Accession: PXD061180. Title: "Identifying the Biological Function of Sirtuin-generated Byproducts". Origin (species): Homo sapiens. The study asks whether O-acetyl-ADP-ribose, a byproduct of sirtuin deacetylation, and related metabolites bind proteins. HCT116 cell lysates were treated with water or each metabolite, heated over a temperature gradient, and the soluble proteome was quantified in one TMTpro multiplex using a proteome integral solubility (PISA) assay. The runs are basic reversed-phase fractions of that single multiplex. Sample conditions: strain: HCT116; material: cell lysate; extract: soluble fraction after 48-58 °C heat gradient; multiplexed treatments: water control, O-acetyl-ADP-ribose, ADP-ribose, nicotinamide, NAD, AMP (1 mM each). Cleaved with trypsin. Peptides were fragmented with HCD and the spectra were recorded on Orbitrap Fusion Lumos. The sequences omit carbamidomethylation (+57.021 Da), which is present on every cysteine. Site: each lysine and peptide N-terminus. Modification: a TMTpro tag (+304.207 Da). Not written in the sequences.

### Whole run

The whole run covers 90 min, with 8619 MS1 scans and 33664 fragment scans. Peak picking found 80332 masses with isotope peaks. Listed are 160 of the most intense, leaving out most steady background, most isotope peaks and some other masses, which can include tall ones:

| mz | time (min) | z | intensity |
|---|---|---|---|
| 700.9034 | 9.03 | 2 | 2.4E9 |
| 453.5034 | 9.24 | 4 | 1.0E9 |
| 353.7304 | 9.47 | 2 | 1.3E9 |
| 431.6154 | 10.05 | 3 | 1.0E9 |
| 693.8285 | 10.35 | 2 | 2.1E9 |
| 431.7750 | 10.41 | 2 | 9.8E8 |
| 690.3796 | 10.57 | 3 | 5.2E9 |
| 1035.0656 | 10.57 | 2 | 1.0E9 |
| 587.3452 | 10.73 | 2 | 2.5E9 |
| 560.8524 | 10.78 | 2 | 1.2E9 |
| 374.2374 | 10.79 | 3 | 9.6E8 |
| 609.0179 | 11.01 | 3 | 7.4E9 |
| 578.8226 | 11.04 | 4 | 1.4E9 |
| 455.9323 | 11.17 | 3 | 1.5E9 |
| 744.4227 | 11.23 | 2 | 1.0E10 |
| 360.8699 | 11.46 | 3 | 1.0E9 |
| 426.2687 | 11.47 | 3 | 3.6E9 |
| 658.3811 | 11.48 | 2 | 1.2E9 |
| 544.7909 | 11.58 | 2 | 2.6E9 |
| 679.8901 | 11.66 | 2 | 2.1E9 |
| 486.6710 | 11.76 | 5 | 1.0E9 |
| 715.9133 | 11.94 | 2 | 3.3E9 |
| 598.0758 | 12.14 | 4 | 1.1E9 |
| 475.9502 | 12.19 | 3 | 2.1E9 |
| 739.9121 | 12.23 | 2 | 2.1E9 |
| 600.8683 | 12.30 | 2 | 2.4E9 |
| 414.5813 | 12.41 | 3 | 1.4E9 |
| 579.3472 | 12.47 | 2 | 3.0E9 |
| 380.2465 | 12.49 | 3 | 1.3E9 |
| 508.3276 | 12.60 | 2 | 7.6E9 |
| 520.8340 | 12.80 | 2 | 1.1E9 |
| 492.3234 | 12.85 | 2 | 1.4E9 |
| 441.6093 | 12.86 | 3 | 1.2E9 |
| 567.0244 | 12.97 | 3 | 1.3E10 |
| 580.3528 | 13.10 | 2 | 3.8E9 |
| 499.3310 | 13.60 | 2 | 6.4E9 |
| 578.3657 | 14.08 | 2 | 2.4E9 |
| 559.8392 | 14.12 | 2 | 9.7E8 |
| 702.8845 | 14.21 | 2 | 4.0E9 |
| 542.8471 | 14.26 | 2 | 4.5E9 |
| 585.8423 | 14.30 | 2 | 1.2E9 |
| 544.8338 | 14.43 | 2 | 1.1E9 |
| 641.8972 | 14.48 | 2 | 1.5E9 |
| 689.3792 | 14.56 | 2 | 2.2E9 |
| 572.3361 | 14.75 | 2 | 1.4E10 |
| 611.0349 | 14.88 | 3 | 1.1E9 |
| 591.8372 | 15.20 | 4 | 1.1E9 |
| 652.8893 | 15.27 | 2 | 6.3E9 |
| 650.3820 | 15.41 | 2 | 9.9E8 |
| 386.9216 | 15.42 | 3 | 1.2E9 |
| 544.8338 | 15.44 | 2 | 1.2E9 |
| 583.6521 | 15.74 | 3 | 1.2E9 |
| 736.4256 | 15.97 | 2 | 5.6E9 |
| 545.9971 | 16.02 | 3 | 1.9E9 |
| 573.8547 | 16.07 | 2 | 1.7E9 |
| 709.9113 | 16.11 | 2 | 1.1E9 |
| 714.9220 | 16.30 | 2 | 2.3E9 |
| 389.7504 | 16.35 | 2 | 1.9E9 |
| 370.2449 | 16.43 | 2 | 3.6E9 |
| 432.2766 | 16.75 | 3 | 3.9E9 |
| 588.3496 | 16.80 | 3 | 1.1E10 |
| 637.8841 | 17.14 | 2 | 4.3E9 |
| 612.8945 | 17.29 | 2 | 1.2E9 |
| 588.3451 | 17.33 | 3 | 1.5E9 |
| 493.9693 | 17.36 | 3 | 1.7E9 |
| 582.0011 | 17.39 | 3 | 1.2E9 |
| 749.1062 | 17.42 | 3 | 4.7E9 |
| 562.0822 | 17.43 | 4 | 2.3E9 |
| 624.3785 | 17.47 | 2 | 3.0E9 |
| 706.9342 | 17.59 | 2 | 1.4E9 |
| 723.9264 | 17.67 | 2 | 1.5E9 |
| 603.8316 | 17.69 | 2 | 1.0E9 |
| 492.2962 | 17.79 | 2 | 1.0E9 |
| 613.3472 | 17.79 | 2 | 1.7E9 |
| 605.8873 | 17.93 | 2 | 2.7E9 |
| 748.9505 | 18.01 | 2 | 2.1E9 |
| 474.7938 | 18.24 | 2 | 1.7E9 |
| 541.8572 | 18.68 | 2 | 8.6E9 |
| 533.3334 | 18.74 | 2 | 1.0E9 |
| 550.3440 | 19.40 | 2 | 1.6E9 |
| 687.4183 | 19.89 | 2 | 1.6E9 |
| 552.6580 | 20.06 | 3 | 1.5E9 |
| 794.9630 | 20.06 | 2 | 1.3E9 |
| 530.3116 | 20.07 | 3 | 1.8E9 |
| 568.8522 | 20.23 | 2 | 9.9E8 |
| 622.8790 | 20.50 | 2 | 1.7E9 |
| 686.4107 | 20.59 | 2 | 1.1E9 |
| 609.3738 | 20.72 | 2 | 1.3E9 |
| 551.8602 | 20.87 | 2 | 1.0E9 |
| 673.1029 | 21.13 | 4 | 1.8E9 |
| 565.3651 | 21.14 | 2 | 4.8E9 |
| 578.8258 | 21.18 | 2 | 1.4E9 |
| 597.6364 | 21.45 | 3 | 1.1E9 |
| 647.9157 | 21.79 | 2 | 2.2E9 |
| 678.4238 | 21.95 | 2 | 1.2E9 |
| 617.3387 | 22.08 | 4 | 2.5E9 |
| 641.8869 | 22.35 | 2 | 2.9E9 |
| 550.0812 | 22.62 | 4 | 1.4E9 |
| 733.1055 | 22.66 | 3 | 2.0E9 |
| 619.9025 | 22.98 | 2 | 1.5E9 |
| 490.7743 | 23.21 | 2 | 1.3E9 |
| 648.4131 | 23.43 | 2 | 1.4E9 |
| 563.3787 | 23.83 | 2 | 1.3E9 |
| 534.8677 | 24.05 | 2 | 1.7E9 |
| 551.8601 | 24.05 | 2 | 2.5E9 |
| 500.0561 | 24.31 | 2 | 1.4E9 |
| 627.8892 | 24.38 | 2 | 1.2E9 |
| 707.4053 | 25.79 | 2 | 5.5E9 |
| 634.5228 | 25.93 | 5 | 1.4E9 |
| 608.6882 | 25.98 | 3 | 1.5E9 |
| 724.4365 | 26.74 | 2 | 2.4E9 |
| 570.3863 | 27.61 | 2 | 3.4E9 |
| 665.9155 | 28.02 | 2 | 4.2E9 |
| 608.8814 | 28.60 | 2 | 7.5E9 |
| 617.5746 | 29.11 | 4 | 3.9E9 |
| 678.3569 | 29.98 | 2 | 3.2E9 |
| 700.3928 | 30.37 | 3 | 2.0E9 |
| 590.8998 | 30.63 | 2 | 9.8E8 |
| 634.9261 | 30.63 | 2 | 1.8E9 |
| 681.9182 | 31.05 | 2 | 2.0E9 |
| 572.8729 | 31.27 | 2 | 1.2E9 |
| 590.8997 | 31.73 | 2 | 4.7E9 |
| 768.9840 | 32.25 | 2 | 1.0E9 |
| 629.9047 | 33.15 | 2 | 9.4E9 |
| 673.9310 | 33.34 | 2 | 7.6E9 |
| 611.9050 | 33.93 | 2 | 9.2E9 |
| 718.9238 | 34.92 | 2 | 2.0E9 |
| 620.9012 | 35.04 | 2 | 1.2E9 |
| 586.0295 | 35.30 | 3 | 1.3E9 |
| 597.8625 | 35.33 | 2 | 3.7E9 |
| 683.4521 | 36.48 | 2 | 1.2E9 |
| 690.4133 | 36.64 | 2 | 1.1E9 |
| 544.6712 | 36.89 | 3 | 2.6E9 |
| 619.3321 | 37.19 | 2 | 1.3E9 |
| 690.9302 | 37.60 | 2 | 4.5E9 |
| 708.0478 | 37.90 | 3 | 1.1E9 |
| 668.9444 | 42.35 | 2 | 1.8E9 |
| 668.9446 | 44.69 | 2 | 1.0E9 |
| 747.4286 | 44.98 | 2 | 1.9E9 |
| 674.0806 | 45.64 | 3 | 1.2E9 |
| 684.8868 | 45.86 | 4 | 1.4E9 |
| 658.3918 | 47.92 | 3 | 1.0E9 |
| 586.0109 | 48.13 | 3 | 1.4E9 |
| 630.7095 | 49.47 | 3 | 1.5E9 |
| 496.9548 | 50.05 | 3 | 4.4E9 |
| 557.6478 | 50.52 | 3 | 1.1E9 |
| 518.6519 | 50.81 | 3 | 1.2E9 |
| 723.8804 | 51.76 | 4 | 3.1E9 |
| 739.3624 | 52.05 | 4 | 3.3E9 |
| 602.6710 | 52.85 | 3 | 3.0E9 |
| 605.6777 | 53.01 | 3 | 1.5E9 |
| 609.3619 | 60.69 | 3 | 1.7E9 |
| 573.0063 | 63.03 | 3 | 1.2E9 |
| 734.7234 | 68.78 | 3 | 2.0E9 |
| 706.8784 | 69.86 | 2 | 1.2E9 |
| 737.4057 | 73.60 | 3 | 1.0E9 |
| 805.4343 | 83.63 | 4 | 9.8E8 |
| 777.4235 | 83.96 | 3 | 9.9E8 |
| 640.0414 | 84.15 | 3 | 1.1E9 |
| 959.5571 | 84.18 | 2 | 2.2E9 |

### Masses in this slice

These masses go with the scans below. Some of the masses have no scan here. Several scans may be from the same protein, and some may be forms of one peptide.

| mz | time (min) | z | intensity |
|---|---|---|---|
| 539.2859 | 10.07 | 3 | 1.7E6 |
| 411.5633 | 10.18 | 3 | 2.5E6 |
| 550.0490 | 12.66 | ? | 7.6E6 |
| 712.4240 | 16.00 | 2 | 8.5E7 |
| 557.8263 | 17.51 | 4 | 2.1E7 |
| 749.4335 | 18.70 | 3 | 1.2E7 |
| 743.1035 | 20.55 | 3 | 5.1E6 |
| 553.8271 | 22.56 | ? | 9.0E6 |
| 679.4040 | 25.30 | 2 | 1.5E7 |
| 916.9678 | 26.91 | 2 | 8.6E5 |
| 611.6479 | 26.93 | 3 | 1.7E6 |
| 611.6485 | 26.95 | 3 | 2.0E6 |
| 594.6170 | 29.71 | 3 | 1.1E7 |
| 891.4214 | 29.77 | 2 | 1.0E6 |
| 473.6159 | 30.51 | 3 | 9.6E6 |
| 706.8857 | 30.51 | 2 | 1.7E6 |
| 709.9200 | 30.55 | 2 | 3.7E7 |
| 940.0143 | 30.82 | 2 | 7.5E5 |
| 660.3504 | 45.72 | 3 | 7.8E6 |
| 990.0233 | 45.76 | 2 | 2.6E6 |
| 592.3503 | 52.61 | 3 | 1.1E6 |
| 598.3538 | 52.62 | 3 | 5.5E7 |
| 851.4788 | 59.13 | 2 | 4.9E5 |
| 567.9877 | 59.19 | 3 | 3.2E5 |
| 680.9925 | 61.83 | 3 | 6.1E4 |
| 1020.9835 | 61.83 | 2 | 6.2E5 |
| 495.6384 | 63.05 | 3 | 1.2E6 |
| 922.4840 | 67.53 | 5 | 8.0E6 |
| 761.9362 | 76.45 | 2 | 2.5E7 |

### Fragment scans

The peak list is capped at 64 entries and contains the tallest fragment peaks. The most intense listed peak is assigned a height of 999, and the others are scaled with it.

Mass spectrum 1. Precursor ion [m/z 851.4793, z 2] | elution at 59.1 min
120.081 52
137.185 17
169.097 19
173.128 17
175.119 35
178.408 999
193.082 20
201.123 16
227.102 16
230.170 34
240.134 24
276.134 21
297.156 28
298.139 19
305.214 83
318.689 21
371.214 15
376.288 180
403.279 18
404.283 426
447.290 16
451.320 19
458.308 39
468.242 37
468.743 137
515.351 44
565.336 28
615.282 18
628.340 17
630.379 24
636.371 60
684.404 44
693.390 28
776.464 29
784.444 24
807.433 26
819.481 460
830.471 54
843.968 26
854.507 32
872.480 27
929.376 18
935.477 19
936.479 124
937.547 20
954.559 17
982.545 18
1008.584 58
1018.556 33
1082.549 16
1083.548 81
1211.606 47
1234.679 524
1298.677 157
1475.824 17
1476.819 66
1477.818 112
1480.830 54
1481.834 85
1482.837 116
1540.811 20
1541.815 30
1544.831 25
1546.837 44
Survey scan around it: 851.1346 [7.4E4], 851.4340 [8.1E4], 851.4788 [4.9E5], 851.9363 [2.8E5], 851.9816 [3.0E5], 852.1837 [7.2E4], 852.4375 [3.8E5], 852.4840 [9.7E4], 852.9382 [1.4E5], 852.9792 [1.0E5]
Top hit: VPEAM(+15.99)GLPEAVLR
How sure: 98%
Not ruled out: none
From: Inositol 1,4,5-trisphosphate receptor-interacting protein (ITPRIP, Q8IWB1)
Labelled peaks: 175.119 (y1), 458.308 (y4), 684.404 (y6), 854.507 (y8), 1298.677 (y12), 404.283 (b1), 630.379 (b3), 1018.556 (b7), 937.547 (y9-CH4SO), 1008.584 (y10-CH4SO), 1234.679 (y12-CH4SO), 954.559 (b7-CH4SO), 376.288 (a1), 819.481 (precursor-CH4SO++), 305.214 (intact tag)

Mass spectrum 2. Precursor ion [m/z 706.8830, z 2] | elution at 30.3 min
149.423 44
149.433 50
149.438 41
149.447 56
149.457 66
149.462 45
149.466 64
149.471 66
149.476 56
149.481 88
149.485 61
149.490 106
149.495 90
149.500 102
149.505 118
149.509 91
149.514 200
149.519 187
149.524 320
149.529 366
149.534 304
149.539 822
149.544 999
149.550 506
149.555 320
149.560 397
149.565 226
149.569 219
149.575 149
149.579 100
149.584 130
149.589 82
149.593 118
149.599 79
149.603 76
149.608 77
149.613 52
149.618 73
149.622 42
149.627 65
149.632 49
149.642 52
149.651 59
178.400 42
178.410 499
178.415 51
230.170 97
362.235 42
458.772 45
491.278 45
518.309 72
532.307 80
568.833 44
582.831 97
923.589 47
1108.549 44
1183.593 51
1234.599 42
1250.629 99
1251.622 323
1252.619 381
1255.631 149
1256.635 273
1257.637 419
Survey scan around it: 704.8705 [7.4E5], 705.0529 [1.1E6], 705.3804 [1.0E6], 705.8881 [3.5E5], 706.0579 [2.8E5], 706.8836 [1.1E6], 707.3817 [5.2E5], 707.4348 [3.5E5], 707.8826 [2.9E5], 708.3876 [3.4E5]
Top hit: no confident match

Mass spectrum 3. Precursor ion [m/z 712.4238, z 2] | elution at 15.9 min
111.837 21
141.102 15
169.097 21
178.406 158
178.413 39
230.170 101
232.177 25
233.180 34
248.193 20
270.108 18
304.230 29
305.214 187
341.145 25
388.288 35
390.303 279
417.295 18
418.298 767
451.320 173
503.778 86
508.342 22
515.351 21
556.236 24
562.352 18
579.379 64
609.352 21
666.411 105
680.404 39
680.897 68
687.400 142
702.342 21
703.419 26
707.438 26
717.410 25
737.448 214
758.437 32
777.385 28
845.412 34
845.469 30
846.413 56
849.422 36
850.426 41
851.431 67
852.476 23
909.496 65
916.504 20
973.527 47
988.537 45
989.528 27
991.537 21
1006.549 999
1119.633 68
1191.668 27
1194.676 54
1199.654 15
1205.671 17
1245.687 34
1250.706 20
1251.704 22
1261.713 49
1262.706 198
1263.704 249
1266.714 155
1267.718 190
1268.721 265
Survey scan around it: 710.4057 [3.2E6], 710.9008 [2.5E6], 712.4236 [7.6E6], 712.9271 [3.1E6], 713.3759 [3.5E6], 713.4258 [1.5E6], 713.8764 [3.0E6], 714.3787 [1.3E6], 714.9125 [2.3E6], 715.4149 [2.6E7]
Top hit: LPGDASQK
How sure: 99%
Not ruled out: none
From: mRNA-decapping enzyme 1A (DCP1A, Q9NPI6)
Labelled peaks: 451.320 (y1), 579.379 (y2), 666.411 (y3), 737.448 (y4), 852.476 (y5), 909.496 (y6), 1006.549 (y7), 503.778 (y7++), 418.298 (b1), 515.351 (b2), 687.400 (b4), 758.437 (b5), 845.469 (b6), 973.527 (b7), 562.352 (y2-NH3), 988.537 (y7-H2O), 989.528 (y7-NH3), 390.303 (a1), 703.419 (precursor-H2O++), 270.108 (PGD internal), 341.145 (PGDA internal), 556.236 (PGDASQ internal), 305.214 (intact tag)

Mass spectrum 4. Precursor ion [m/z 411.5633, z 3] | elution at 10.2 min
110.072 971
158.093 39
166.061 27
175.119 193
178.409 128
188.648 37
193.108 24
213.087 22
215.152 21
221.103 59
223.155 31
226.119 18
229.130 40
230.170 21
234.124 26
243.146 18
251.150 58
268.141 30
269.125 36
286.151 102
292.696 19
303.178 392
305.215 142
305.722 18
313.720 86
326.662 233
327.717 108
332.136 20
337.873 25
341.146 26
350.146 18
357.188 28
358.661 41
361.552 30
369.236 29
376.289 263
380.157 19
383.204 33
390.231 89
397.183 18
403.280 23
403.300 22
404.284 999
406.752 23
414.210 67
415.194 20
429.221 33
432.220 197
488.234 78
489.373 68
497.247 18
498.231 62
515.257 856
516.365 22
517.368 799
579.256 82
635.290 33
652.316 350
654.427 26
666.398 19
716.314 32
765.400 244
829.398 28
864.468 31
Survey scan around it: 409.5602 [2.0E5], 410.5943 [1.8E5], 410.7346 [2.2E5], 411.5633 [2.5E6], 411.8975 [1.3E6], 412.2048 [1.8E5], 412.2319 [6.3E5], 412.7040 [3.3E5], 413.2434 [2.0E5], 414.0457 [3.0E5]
Top hit: VLHM(+15.99)EQR
How sure: 99%
Not ruled out: none
From: Nucleobindin-1 (NUCB1, Q02818)
Labelled peaks: 175.119 (y1), 303.178 (y2), 432.220 (y3), 579.256 (y4), 716.314 (y5), 358.661 (y5++), 829.398 (y6), 404.284 (b1), 517.368 (b2), 654.427 (b3), 327.717 (b3++), 158.093 (y1-NH3), 286.151 (y2-NH3), 414.210 (y3-H2O), 415.194 (y3-NH3), 515.257 (y4-CH4SO), 652.316 (y5-CH4SO), 326.662 (y5-CH4SO++), 350.146 (y5-NH3++), 765.400 (y6-CH4SO), 376.289 (a1), 489.373 (a2), 390.231 (precursor-CH4SO+++), 223.155 (LH-CO internal), 251.150 (LH internal), 110.072 (immonium H), 305.215 (intact tag)

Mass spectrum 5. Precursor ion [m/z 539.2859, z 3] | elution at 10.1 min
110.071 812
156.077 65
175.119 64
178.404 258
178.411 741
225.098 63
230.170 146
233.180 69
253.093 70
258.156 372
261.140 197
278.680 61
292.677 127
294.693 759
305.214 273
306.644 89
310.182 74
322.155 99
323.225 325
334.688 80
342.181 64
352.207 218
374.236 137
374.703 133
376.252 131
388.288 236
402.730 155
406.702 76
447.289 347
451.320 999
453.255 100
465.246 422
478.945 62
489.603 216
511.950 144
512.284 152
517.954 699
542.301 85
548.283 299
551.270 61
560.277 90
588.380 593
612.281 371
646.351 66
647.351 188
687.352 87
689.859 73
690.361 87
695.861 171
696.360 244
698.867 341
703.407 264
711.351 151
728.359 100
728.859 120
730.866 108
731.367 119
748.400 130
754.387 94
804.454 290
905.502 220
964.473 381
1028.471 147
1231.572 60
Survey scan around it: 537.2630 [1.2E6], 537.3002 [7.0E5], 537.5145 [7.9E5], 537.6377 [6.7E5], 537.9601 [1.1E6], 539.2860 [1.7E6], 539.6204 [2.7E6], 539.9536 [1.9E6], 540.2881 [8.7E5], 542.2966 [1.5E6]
Top hit: CM(+15.99)VTTDHK
How sure: 99%
Not ruled out: none
From: Trafficking protein particle complex subunit 10 (TRAPPC10, P48553)
Labelled peaks: 451.320 (y1), 588.380 (y2), 294.693 (y2++), 703.407 (y3), 352.207 (y3++), 804.454 (y4), 402.730 (y4++), 905.502 (y5), 453.255 (y5++), 465.246 (b1), 612.281 (b2), 711.351 (b3), 1028.471 (b6), 548.283 (b2-CH4SO), 647.351 (b3-CH4SO), 748.400 (b4-CH4SO), 964.473 (b6-CH4SO), 517.954 (precursor-CH4SO+++), 110.071 (immonium H), 305.214 (intact tag)

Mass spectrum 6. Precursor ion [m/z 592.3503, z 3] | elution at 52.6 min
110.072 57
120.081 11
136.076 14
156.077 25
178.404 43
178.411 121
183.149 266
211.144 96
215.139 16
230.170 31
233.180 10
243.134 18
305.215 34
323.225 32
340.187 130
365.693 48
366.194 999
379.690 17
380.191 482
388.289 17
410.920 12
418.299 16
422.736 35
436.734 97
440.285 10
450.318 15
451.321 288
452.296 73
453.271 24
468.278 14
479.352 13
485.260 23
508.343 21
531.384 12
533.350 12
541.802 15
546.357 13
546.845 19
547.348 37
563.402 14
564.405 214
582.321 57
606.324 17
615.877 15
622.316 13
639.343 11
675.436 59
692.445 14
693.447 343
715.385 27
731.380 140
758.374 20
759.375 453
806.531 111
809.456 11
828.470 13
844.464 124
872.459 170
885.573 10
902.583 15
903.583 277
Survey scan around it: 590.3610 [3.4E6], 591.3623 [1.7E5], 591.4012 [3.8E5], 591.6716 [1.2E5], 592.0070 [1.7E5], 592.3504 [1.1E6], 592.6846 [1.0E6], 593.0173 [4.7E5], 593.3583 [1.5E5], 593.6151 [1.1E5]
Top hit: YD(-18.01)GHLPIEIK
How sure: 85%
Not ruled out: none
From: Nicotinamide phosphoribosyltransferase (NAMPT, P43490)
Labelled peaks: 451.321 (y1), 564.405 (y2), 693.447 (y3), 806.531 (y4), 903.583 (y5), 452.296 (y5++), 468.278 (b1), 622.316 (b3), 759.375 (b4), 380.191 (b4++), 872.459 (b5), 436.734 (b5++), 485.260 (b6++), 541.802 (b7++), 606.324 (b8++), 675.436 (y3-H2O), 885.573 (y5-H2O), 440.285 (a1), 731.380 (a4), 844.464 (a5), 183.149 (LP-CO internal), 211.144 (LP internal), 215.139 (IE-CO internal), 243.134 (IE internal), 340.187 (PIE internal), 453.271 (LPIE internal), 110.072 (immonium H), 136.076 (immonium Y), 305.215 (intact tag)

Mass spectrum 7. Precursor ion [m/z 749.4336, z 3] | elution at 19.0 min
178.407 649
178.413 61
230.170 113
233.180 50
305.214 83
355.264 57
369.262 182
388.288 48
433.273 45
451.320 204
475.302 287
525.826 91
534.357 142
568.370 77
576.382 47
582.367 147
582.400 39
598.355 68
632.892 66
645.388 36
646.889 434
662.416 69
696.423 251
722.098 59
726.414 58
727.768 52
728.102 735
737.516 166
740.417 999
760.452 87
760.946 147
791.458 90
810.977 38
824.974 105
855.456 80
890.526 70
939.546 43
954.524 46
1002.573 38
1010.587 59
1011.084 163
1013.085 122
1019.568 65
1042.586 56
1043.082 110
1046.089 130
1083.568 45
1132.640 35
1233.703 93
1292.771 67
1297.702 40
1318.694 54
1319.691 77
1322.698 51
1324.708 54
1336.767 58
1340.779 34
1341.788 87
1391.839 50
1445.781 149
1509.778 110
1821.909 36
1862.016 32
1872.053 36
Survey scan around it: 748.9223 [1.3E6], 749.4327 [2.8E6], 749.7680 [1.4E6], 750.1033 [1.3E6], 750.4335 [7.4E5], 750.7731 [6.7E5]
Top hit: KPDTIEVQ(+0.98)QM(+15.99)K
How sure: 98%
Not ruled out: none
From: Ezrin (EZR, P15311) (or a close relative)
Labelled peaks: 451.320 (y1), 598.355 (y2), 726.414 (y3), 855.456 (y4), 954.524 (y5), 1083.568 (y6), 1297.702 (y8), 1509.778 (y10), 737.516 (b1), 369.262 (b1++), 475.302 (b3++), 525.826 (b4++), 582.367 (b5++), 1292.771 (b6), 646.889 (b6++), 1391.839 (b7), 696.423 (b7++), 760.946 (b8++), 824.974 (b9++), 534.357 (y2-CH4SO), 662.416 (y3-CH4SO), 791.458 (y4-CH4SO), 890.526 (y5-CH4SO), 1019.568 (y6-CH4SO), 1233.703 (y8-CH4SO), 1445.781 (y10-CH4SO), 728.102 (precursor-CH4SO+++), 305.214 (intact tag)

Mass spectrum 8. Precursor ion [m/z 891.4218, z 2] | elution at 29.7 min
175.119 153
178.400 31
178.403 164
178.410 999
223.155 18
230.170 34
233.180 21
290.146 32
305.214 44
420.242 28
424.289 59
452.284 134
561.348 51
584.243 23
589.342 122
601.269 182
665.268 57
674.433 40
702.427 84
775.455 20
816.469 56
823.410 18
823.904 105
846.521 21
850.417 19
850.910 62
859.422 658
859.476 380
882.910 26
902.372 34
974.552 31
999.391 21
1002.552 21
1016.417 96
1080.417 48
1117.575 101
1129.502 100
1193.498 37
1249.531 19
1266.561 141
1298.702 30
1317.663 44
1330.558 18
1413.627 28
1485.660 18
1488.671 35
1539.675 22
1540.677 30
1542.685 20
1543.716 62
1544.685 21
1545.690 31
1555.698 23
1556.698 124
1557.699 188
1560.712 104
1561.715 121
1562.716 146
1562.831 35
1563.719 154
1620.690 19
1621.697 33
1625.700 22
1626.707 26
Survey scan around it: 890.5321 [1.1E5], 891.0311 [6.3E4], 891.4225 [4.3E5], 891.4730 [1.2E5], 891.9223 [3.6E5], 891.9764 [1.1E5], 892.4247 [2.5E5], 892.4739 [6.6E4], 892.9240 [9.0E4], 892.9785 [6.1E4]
Top hit: FHINWDNNM(+15.99)DR
How sure: 99%
Not ruled out: none
From: Histone chaperone ASF1B (ASF1B, Q9NVP2)
Labelled peaks: 175.119 (y1), 290.146 (y2), 665.268 (y5), 1080.417 (y8), 1193.498 (y9), 1330.558 (y10), 452.284 (b1), 589.342 (b2), 702.427 (b3), 816.469 (b4), 1002.552 (b5), 1117.575 (b6), 601.269 (y5-CH4SO), 902.372 (y7-CH4SO), 1016.417 (y8-CH4SO), 1129.502 (y9-CH4SO), 1266.561 (y10-CH4SO), 1543.716 (b10-CH4SO), 424.289 (a1), 561.348 (a2), 674.433 (a3), 974.552 (a5), 859.422 (precursor-CH4SO++), 882.910 (precursor-NH3++), 305.214 (intact tag)

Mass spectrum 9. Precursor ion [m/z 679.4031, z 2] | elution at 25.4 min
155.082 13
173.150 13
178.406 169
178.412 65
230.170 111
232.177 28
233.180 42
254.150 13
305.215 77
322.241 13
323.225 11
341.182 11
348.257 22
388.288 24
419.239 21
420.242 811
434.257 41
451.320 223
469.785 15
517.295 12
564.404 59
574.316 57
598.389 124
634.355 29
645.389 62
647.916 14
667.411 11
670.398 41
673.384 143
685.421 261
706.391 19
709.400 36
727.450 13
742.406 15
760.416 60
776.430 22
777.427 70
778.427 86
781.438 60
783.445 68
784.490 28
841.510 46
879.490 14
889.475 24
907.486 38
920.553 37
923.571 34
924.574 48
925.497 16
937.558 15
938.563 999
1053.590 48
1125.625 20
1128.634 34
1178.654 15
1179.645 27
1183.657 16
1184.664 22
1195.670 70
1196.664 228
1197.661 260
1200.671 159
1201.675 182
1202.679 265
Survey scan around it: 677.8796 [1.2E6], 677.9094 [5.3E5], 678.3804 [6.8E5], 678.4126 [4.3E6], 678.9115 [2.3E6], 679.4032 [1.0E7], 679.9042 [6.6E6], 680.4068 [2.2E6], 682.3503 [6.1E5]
Top hit: DPGVSFK
How sure: 99%
Not ruled out: none
From: Outer kinetochore KNL1 complex subunit ZWINT (ZWINT, O95229)
Labelled peaks: 451.320 (y1), 598.389 (y2), 685.421 (y3), 784.490 (y4), 841.510 (y5), 938.563 (y6), 469.785 (y6++), 420.242 (b1), 517.295 (b2), 574.316 (b3), 673.384 (b4), 760.416 (b5), 907.486 (b6), 667.411 (y3-H2O), 920.553 (y6-H2O), 742.406 (b5-H2O), 889.475 (b6-H2O), 645.389 (a4), 879.490 (a6), 670.398 (precursor-H2O++), 155.082 (PG internal), 254.150 (PGV internal), 341.182 (PGVS internal), 305.215 (intact tag)

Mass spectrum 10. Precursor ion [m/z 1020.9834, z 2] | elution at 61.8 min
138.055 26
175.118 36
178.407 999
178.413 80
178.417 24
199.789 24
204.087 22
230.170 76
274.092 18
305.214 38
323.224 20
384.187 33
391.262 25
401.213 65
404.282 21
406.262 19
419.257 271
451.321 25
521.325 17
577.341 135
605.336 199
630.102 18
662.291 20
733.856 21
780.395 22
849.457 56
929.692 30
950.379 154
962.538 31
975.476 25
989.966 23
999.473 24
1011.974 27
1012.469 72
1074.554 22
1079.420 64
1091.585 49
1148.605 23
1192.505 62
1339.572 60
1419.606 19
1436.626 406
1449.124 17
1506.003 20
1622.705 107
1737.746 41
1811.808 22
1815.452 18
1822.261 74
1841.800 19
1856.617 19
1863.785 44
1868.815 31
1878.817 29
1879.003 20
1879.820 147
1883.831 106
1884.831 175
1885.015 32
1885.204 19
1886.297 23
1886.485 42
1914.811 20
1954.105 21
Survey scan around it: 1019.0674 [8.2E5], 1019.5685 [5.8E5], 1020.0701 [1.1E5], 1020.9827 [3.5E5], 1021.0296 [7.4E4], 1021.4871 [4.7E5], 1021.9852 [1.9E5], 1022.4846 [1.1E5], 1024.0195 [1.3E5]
Top hit: NWPFLEGCACTPER
How sure: 99%
Not ruled out: none
From: Baculoviral IAP repeat-containing protein 5 (BIRC5, O15392)
Labelled peaks: 175.118 (y1), 401.213 (y3), 662.291 (y5), 950.379 (y8), 1079.420 (y9), 1192.505 (y10), 1339.572 (y11), 1436.626 (y12), 1622.705 (y13), 419.257 (b1), 605.336 (b2), 849.457 (b4), 962.538 (b5), 1091.585 (b6), 1148.605 (b7), 384.187 (y3-NH3), 1419.606 (y12-NH3), 1074.554 (b6-NH3), 391.262 (a1), 577.341 (a2), 1011.974 (precursor-H2O++), 1012.469 (precursor-NH3++), 305.214 (intact tag)

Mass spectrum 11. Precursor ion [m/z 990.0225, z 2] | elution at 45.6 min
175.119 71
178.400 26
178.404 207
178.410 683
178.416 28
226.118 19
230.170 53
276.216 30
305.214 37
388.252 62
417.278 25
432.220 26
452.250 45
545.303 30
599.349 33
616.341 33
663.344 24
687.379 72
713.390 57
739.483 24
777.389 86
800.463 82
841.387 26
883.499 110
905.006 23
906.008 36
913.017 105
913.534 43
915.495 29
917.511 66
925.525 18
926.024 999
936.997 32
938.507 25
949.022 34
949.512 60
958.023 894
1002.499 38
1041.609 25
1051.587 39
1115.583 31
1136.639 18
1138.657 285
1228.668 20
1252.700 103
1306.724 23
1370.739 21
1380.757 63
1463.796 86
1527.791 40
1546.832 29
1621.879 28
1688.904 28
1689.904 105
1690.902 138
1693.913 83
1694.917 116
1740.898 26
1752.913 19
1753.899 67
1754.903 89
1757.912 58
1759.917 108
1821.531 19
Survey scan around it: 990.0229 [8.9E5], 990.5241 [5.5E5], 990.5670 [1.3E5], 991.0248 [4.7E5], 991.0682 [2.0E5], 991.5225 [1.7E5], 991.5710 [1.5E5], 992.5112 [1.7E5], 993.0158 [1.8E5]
Top hit: M(+15.99)M(+15.99)QNPQILAALQER
How sure: 99%
Not ruled out: none
From: Nucleosome assembly protein 1-like 1 (NAP1L1, P55209)
Labelled peaks: 175.119 (y1), 432.220 (y3), 545.303 (y4), 616.341 (y5), 687.379 (y6), 800.463 (y7), 1041.609 (y9), 1138.657 (y10), 1252.700 (y11), 1380.757 (y12), 1527.791 (y13), 452.250 (b1), 841.387 (b4), 1463.796 (y13-CH4SO), 663.344 (b3-CH4SO), 777.389 (b4-CH4SO), 1002.499 (b6-CH4SO), 1115.583 (b7-CH4SO), 1228.668 (b8-CH4SO), 1370.739 (b10-CH4SO), 958.023 (precursor-CH4SO++), 305.214 (intact tag)

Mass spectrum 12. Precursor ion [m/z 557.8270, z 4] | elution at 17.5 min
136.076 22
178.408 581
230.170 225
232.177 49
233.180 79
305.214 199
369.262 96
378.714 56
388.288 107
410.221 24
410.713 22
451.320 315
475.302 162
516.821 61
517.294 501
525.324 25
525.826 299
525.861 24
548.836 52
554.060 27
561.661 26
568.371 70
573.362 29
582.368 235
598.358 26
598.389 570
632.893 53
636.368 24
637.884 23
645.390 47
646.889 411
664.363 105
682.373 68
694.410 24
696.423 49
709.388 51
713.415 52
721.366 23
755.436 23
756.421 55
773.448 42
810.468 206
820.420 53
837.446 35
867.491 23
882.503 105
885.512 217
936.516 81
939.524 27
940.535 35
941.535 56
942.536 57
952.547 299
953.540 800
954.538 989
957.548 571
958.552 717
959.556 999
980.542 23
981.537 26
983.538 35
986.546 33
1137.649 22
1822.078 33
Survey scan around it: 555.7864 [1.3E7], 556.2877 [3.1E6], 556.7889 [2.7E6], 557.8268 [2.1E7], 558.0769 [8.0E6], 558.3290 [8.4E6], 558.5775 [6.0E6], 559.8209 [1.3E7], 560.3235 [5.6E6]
Top hit: KPDTIEVQQ(-17.03)M(+15.99)K
How sure: 45%
Not ruled out: KPDTIEVQ(-17.03)QM(+15.99)K 30%
From: Ezrin (EZR, P15311) (or a close relative), if the peptide is right
Labelled peaks (first sequence): 451.320 (y1), 598.358 (y2), 709.388 (y3), 837.446 (y4), 936.516 (y5), 369.262 (b1++), 475.302 (b3++), 525.826 (b4++), 582.368 (b5++), 646.889 (b6++), 696.423 (b7++), 645.390 (y3-CH4SO), 773.448 (y4-CH4SO), 820.420 (y4-NH3), 410.713 (y4-NH3++), 516.821 (b4-H2O++), 573.362 (b5-H2O++), 637.884 (b6-H2O++), 305.214 (intact tag)

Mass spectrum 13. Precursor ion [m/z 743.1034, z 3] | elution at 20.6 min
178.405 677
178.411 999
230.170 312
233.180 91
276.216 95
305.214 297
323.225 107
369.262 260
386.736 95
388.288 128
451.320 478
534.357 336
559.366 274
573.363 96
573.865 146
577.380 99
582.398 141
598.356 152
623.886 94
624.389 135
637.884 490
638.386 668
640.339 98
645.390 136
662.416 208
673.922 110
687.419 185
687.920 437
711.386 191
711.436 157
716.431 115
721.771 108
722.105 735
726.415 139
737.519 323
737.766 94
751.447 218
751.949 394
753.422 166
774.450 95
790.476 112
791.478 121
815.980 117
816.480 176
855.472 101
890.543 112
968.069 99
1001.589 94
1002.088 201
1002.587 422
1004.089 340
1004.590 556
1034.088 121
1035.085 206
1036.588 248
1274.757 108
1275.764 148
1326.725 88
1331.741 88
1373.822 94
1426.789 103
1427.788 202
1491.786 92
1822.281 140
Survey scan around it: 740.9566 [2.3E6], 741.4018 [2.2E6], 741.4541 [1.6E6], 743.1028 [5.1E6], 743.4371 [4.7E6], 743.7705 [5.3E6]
Top hit: KPD(-18.01)TIEVQQM(+15.99)K
How sure: 45%
Not ruled out: KPDT(-18.01)IEVQQM(+15.99)K 40%
From: Ezrin (EZR, P15311) (or a close relative)
Labelled peaks (first sequence): 451.320 (y1), 598.356 (y2), 726.415 (y3), 737.519 (b1), 369.262 (b1++), 573.363 (b5++), 1274.757 (b6), 637.884 (b6++), 1373.822 (b7), 687.419 (b7++), 751.447 (b8++), 534.357 (y2-CH4SO), 662.416 (y3-CH4SO), 790.476 (y4-CH4SO), 1426.789 (y10-CH4SO), 721.771 (precursor-CH4SO+++), 305.214 (intact tag), 638.386 (b6++ M+1), 751.949 (b8++ M+1), 1275.764 (b6 M+1)

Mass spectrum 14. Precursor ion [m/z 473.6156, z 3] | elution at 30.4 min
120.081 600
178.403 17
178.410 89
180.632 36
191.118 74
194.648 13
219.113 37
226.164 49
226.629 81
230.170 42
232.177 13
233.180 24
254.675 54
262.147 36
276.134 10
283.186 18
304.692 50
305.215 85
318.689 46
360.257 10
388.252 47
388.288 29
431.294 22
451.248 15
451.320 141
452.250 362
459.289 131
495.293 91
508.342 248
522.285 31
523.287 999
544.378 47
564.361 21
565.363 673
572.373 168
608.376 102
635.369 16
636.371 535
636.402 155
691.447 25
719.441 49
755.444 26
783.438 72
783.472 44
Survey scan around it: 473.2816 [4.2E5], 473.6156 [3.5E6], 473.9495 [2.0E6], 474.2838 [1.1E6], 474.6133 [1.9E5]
Top hit: M(+15.99)ALFAGGK
How sure: 99%
Not ruled out: none
From: Transmembrane emp24 domain-containing protein 4 (TMED4, Q7Z7H5)
Labelled peaks: 451.320 (y1), 226.164 (y1++), 508.342 (y2), 254.675 (y2++), 565.363 (y3), 283.186 (y3++), 636.402 (y4), 783.472 (y5), 452.250 (b1), 523.287 (b2), 636.371 (b3), 783.438 (b4), 459.289 (b2-CH4SO), 572.373 (b3-CH4SO), 719.441 (b4-CH4SO), 495.293 (a2), 608.376 (a3), 755.444 (a4), 191.118 (FA-CO internal), 219.113 (FA internal), 276.134 (FAG internal), 120.081 (immonium F), 305.215 (intact tag)

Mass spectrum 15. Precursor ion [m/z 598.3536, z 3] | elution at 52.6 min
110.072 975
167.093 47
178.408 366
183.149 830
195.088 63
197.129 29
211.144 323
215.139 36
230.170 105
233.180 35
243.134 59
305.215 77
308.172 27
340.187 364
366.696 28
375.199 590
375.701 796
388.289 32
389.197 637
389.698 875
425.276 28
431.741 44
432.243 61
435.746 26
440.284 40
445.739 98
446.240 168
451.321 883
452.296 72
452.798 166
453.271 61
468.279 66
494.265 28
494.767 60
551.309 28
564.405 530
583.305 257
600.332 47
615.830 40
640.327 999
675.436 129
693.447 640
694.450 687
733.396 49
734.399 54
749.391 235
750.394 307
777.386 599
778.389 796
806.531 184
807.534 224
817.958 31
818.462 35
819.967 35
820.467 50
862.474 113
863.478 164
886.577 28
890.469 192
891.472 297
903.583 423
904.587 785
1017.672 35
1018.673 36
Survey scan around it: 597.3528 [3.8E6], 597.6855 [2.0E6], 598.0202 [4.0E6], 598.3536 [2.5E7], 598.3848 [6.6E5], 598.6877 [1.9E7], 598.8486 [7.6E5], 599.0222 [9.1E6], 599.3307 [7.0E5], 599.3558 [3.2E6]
Against scan 6, this peptide measures about 18.01 Da heavier. Recurring here: scan 6's b1, y1, y2, y3, y4, y5 and y5++. Moved by the same mass, divided by the ion's charge: scan 6's b3 to 640.327, b4 to 777.386, b4++ to 389.197, b5 to 890.469, b5++ to 445.739.
Top hit: YDGHLPIEIK
How sure: 99%
Not ruled out: none
From: Nicotinamide phosphoribosyltransferase (NAMPT, P43490)
Labelled peaks: 451.321 (y1), 564.405 (y2), 693.447 (y3), 806.531 (y4), 903.583 (y5), 452.296 (y5++), 468.279 (b1), 583.305 (b2), 640.327 (b3), 777.386 (b4), 389.197 (b4++), 890.469 (b5), 445.739 (b5++), 494.265 (b6++), 675.436 (y3-H2O), 440.284 (a1), 749.391 (a4), 862.474 (a5), 167.093 (GH-CO internal), 183.149 (LP-CO internal), 195.088 (GH internal), 211.144 (LP internal), 215.139 (IE-CO internal), 243.134 (IE internal), 308.172 (GHL internal), 340.187 (PIE internal), 453.271 (LPIE internal), 110.072 (immonium H), 305.215 (intact tag)

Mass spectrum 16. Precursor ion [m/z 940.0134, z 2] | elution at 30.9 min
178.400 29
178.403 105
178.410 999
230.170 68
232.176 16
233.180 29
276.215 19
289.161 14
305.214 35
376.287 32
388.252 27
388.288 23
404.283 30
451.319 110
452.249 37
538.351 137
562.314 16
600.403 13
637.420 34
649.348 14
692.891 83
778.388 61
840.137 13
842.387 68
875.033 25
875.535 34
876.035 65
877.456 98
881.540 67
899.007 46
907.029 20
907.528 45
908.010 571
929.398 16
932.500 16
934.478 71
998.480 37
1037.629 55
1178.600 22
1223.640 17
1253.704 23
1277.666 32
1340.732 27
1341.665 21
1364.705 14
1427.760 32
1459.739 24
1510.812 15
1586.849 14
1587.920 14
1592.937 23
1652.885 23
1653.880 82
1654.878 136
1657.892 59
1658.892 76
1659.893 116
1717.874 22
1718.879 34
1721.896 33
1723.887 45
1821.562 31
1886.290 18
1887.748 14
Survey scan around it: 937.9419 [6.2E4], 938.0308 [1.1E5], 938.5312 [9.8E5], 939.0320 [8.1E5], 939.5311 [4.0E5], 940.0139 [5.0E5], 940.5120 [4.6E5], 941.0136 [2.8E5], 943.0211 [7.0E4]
Top hit: M(+15.99)SSSEVGPFVSK
How sure: 99%
Not ruled out: none
From: Methylglutaconyl-CoA hydratase, mitochondrial (AUH, Q13825)
Labelled peaks: 451.319 (y1), 538.351 (y2), 637.420 (y3), 881.540 (y5), 1037.629 (y7), 1253.704 (y9), 1340.732 (y10), 1427.760 (y11), 452.249 (b1), 842.387 (b5), 998.480 (b7), 1341.665 (b10), 562.314 (b3-CH4SO), 649.348 (b4-CH4SO), 778.388 (b5-CH4SO), 877.456 (b6-CH4SO), 934.478 (b7-CH4SO), 1178.600 (b9-CH4SO), 1277.666 (b10-CH4SO), 1364.705 (b11-CH4SO), 908.010 (precursor-CH4SO++), 305.214 (intact tag)

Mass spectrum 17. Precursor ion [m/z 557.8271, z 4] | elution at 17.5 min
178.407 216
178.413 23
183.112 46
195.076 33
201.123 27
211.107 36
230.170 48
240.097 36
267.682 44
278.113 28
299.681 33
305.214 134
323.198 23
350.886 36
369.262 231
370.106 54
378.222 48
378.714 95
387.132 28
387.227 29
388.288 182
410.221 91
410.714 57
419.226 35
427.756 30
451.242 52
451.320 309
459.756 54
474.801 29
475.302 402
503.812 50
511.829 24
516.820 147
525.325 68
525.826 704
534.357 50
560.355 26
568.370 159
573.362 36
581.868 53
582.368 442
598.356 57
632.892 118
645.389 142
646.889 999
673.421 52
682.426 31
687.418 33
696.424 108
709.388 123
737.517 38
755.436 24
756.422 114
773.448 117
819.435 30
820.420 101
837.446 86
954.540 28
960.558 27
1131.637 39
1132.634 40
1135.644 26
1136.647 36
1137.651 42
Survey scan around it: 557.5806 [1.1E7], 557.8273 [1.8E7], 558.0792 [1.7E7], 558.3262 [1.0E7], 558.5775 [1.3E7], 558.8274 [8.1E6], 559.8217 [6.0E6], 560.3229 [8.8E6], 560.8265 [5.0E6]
Compared with scan 7, this peptide measures about 18.00 Da lighter. The peaks in common include that scan's b1++, b3++, b4++, b5++, b6++, b7++, y1 and y2. Shifted by that mass: scan 7's y4 to 837.446.
Top hit: KPDTIEVQQ(-17.03)M(+15.99)K
How sure: 50%
Not ruled out: KPDTIEVQ(-17.03)QM(+15.99)K 25%
From: Ezrin (EZR, P15311) (or a close relative), if the peptide is right
Labelled peaks (first sequence): 451.320 (y1), 598.356 (y2), 299.681 (y2++), 709.388 (y3), 837.446 (y4), 419.226 (y4++), 737.517 (b1), 369.262 (b1++), 475.302 (b3++), 525.826 (b4++), 582.368 (b5++), 646.889 (b6++), 696.424 (b7++), 534.357 (y2-CH4SO), 267.682 (y2-CH4SO++), 645.389 (y3-CH4SO), 773.448 (y4-CH4SO), 819.435 (y4-H2O), 820.420 (y4-NH3), 387.227 (y4-CH4SO++), 410.714 (y4-NH3++), 516.820 (b4-H2O++), 573.362 (b5-H2O++), 687.418 (b7-H2O++), 240.097 (QQ(-17.03) internal), 387.132 (QQ(-17.03)M(+15.99) internal), 305.214 (intact tag)

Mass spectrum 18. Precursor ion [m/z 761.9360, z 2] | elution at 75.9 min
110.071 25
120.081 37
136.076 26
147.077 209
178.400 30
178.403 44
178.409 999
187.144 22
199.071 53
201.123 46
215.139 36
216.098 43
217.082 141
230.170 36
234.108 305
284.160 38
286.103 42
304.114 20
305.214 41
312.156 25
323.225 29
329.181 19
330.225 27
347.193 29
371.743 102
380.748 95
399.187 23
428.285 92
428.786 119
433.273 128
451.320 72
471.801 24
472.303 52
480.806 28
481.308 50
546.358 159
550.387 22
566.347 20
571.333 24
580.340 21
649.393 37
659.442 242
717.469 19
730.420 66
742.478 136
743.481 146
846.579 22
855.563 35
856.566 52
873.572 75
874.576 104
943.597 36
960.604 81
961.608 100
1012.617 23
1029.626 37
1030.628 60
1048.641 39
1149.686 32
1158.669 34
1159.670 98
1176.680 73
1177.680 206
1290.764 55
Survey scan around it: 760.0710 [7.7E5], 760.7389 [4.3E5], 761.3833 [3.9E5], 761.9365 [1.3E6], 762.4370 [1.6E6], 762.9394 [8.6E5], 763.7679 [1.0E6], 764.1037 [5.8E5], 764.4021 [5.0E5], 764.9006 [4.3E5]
Top hit: QLLTLSSELSQ
How sure: 99%
Not ruled out: none
From: Ezrin (EZR, P15311)
Labelled peaks: 147.077 (y1), 234.108 (y2), 347.193 (y3), 433.273 (b1), 546.358 (b2), 659.442 (b3), 873.572 (b5), 960.604 (b6), 1176.680 (b8), 216.098 (y2-H2O), 217.082 (y2-NH3), 329.181 (y3-H2O), 742.478 (b4-H2O), 855.563 (b5-H2O), 1029.626 (b7-H2O), 1158.669 (b8-H2O), 286.103 (SSE-H2O internal), 304.114 (SSE internal), 305.214 (intact tag)

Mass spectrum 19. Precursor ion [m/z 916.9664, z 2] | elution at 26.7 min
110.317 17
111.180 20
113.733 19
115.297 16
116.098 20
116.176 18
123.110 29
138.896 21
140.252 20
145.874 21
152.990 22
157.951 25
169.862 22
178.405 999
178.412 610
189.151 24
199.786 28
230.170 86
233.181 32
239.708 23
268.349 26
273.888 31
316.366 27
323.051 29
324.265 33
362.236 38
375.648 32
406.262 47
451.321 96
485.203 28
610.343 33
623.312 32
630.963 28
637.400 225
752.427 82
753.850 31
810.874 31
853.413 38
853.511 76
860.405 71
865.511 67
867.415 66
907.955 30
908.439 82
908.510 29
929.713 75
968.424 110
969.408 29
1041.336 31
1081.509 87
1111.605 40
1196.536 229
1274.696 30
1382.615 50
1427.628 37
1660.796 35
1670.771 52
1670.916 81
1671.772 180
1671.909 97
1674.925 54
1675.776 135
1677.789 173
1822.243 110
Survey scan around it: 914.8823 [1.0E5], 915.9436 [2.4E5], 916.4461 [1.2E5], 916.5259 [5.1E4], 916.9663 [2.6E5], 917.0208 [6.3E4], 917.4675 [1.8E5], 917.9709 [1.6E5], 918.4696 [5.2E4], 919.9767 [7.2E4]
Top hit: GCTGCQIDWK
How sure: 99%
Not ruled out: none
From: Nucleosome assembly protein 1-like 1 (NAP1L1, P55209)
Labelled peaks: 451.321 (y1), 637.400 (y2), 752.427 (y3), 865.511 (y4), 362.236 (b1), 623.312 (b3), 968.424 (b6), 1081.509 (b7), 1196.536 (b8), 1382.615 (b9), 907.955 (precursor-H2O++)

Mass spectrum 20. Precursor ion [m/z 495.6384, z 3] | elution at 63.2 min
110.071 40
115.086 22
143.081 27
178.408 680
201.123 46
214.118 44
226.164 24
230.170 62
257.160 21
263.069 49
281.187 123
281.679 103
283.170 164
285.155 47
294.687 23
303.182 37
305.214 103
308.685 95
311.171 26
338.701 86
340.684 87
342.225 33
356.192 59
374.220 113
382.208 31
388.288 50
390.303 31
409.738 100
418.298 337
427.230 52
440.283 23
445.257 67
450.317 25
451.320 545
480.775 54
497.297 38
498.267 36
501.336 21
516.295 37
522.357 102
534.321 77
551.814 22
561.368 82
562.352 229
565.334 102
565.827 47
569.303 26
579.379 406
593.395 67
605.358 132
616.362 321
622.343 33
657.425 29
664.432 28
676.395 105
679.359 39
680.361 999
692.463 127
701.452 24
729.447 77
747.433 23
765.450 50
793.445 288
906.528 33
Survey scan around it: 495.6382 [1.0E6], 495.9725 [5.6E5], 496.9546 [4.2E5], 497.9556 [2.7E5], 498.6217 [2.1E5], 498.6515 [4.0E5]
Top hit: LM(+15.99)DLLQK
How sure: 99%
Not ruled out: none
From: Probable ATP-dependent RNA helicase DDX41 (DDX41, Q9UJV9)
Labelled peaks: 451.320 (y1), 226.164 (y1++), 579.379 (y2), 692.463 (y3), 418.298 (b1), 565.334 (b2), 680.361 (b3), 793.445 (b4), 906.528 (b5), 561.368 (y2-H2O), 562.352 (y2-NH3), 281.679 (y2-NH3++), 501.336 (b2-CH4SO), 616.362 (b3-CH4SO), 729.447 (b4-CH4SO), 390.303 (a1), 765.450 (a4), 263.069 (M(+15.99)D internal), 305.214 (intact tag)

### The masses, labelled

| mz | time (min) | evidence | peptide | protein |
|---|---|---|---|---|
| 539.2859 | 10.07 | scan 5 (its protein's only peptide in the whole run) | CM(+15.99)VTTDHK | TRAPPC10 (rests on one peptide) |
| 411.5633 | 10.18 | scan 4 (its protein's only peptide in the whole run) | VLHM(+15.99)EQR | NUCB1 (rests on one peptide) |
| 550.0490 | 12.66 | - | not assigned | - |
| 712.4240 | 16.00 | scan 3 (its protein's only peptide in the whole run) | LPGDASQK | DCP1A (rests on one peptide) |
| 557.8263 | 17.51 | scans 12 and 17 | KPDTIEVQQ(-17.03)M(+15.99)K (uncertain) | EZR (or a close relative), if the peptide is right |
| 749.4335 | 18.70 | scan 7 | KPDTIEVQ(+0.98)QM(+15.99)K | EZR (or a close relative) |
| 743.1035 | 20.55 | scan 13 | KPD(-18.01)TIEVQQM(+15.99)K (site uncertain) | EZR (or a close relative) |
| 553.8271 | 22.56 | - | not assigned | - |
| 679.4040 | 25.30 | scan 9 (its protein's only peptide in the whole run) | DPGVSFK | ZWINT (rests on one peptide) |
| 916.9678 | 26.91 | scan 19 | GCTGCQIDWK | NAP1L1 |
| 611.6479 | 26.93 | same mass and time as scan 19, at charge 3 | GCTGCQIDWK | NAP1L1 |
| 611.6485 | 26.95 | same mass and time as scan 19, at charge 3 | GCTGCQIDWK | NAP1L1 |
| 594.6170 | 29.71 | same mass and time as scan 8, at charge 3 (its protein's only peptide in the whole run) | FHINWDNNM(+15.99)DR | ASF1B (rests on one peptide) |
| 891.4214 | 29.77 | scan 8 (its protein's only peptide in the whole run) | FHINWDNNM(+15.99)DR | ASF1B (rests on one peptide) |
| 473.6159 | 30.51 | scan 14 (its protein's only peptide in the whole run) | M(+15.99)ALFAGGK | TMED4 (rests on one peptide) |
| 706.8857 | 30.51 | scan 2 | not assigned | - |
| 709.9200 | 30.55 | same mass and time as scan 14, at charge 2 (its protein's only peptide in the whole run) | M(+15.99)ALFAGGK | TMED4 (rests on one peptide) |
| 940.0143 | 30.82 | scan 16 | M(+15.99)SSSEVGPFVSK | AUH |
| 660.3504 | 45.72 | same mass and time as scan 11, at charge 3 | M(+15.99)M(+15.99)QNPQILAALQER | NAP1L1 |
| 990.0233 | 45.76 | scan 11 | M(+15.99)M(+15.99)QNPQILAALQER | NAP1L1 |
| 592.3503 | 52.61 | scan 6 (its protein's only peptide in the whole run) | YD(-18.01)GHLPIEIK | NAMPT (rests on one peptide) |
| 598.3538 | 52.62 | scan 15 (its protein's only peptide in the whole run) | YDGHLPIEIK | NAMPT (rests on one peptide) |
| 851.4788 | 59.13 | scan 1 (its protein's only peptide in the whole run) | VPEAM(+15.99)GLPEAVLR | ITPRIP (rests on one peptide) |
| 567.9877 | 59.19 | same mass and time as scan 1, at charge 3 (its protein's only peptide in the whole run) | VPEAM(+15.99)GLPEAVLR | ITPRIP (rests on one peptide) |
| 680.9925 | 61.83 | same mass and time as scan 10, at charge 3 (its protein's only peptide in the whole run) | NWPFLEGCACTPER | BIRC5 (rests on one peptide) |
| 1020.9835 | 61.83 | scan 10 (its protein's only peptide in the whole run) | NWPFLEGCACTPER | BIRC5 (rests on one peptide) |
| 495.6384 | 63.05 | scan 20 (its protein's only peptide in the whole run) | LM(+15.99)DLLQK | DDX41 (rests on one peptide) |
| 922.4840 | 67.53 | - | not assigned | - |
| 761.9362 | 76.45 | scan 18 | QLLTLSSELSQ | EZR |

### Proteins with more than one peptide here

- Scans 7, 13 and 18: 2 peptides of Ezrin (EZR, P15311). These scans cover residues 296-306 and 530-540 of its 586 residues. 1 of the peptides could also come from a close relative. Scans 12 and 17 may belong here too.
- Scans 11 and 19: 2 peptides of Nucleosome assembly protein 1-like 1 (NAP1L1, P55209). These scans cover residues 42-55 and 254-263 of its 391 residues.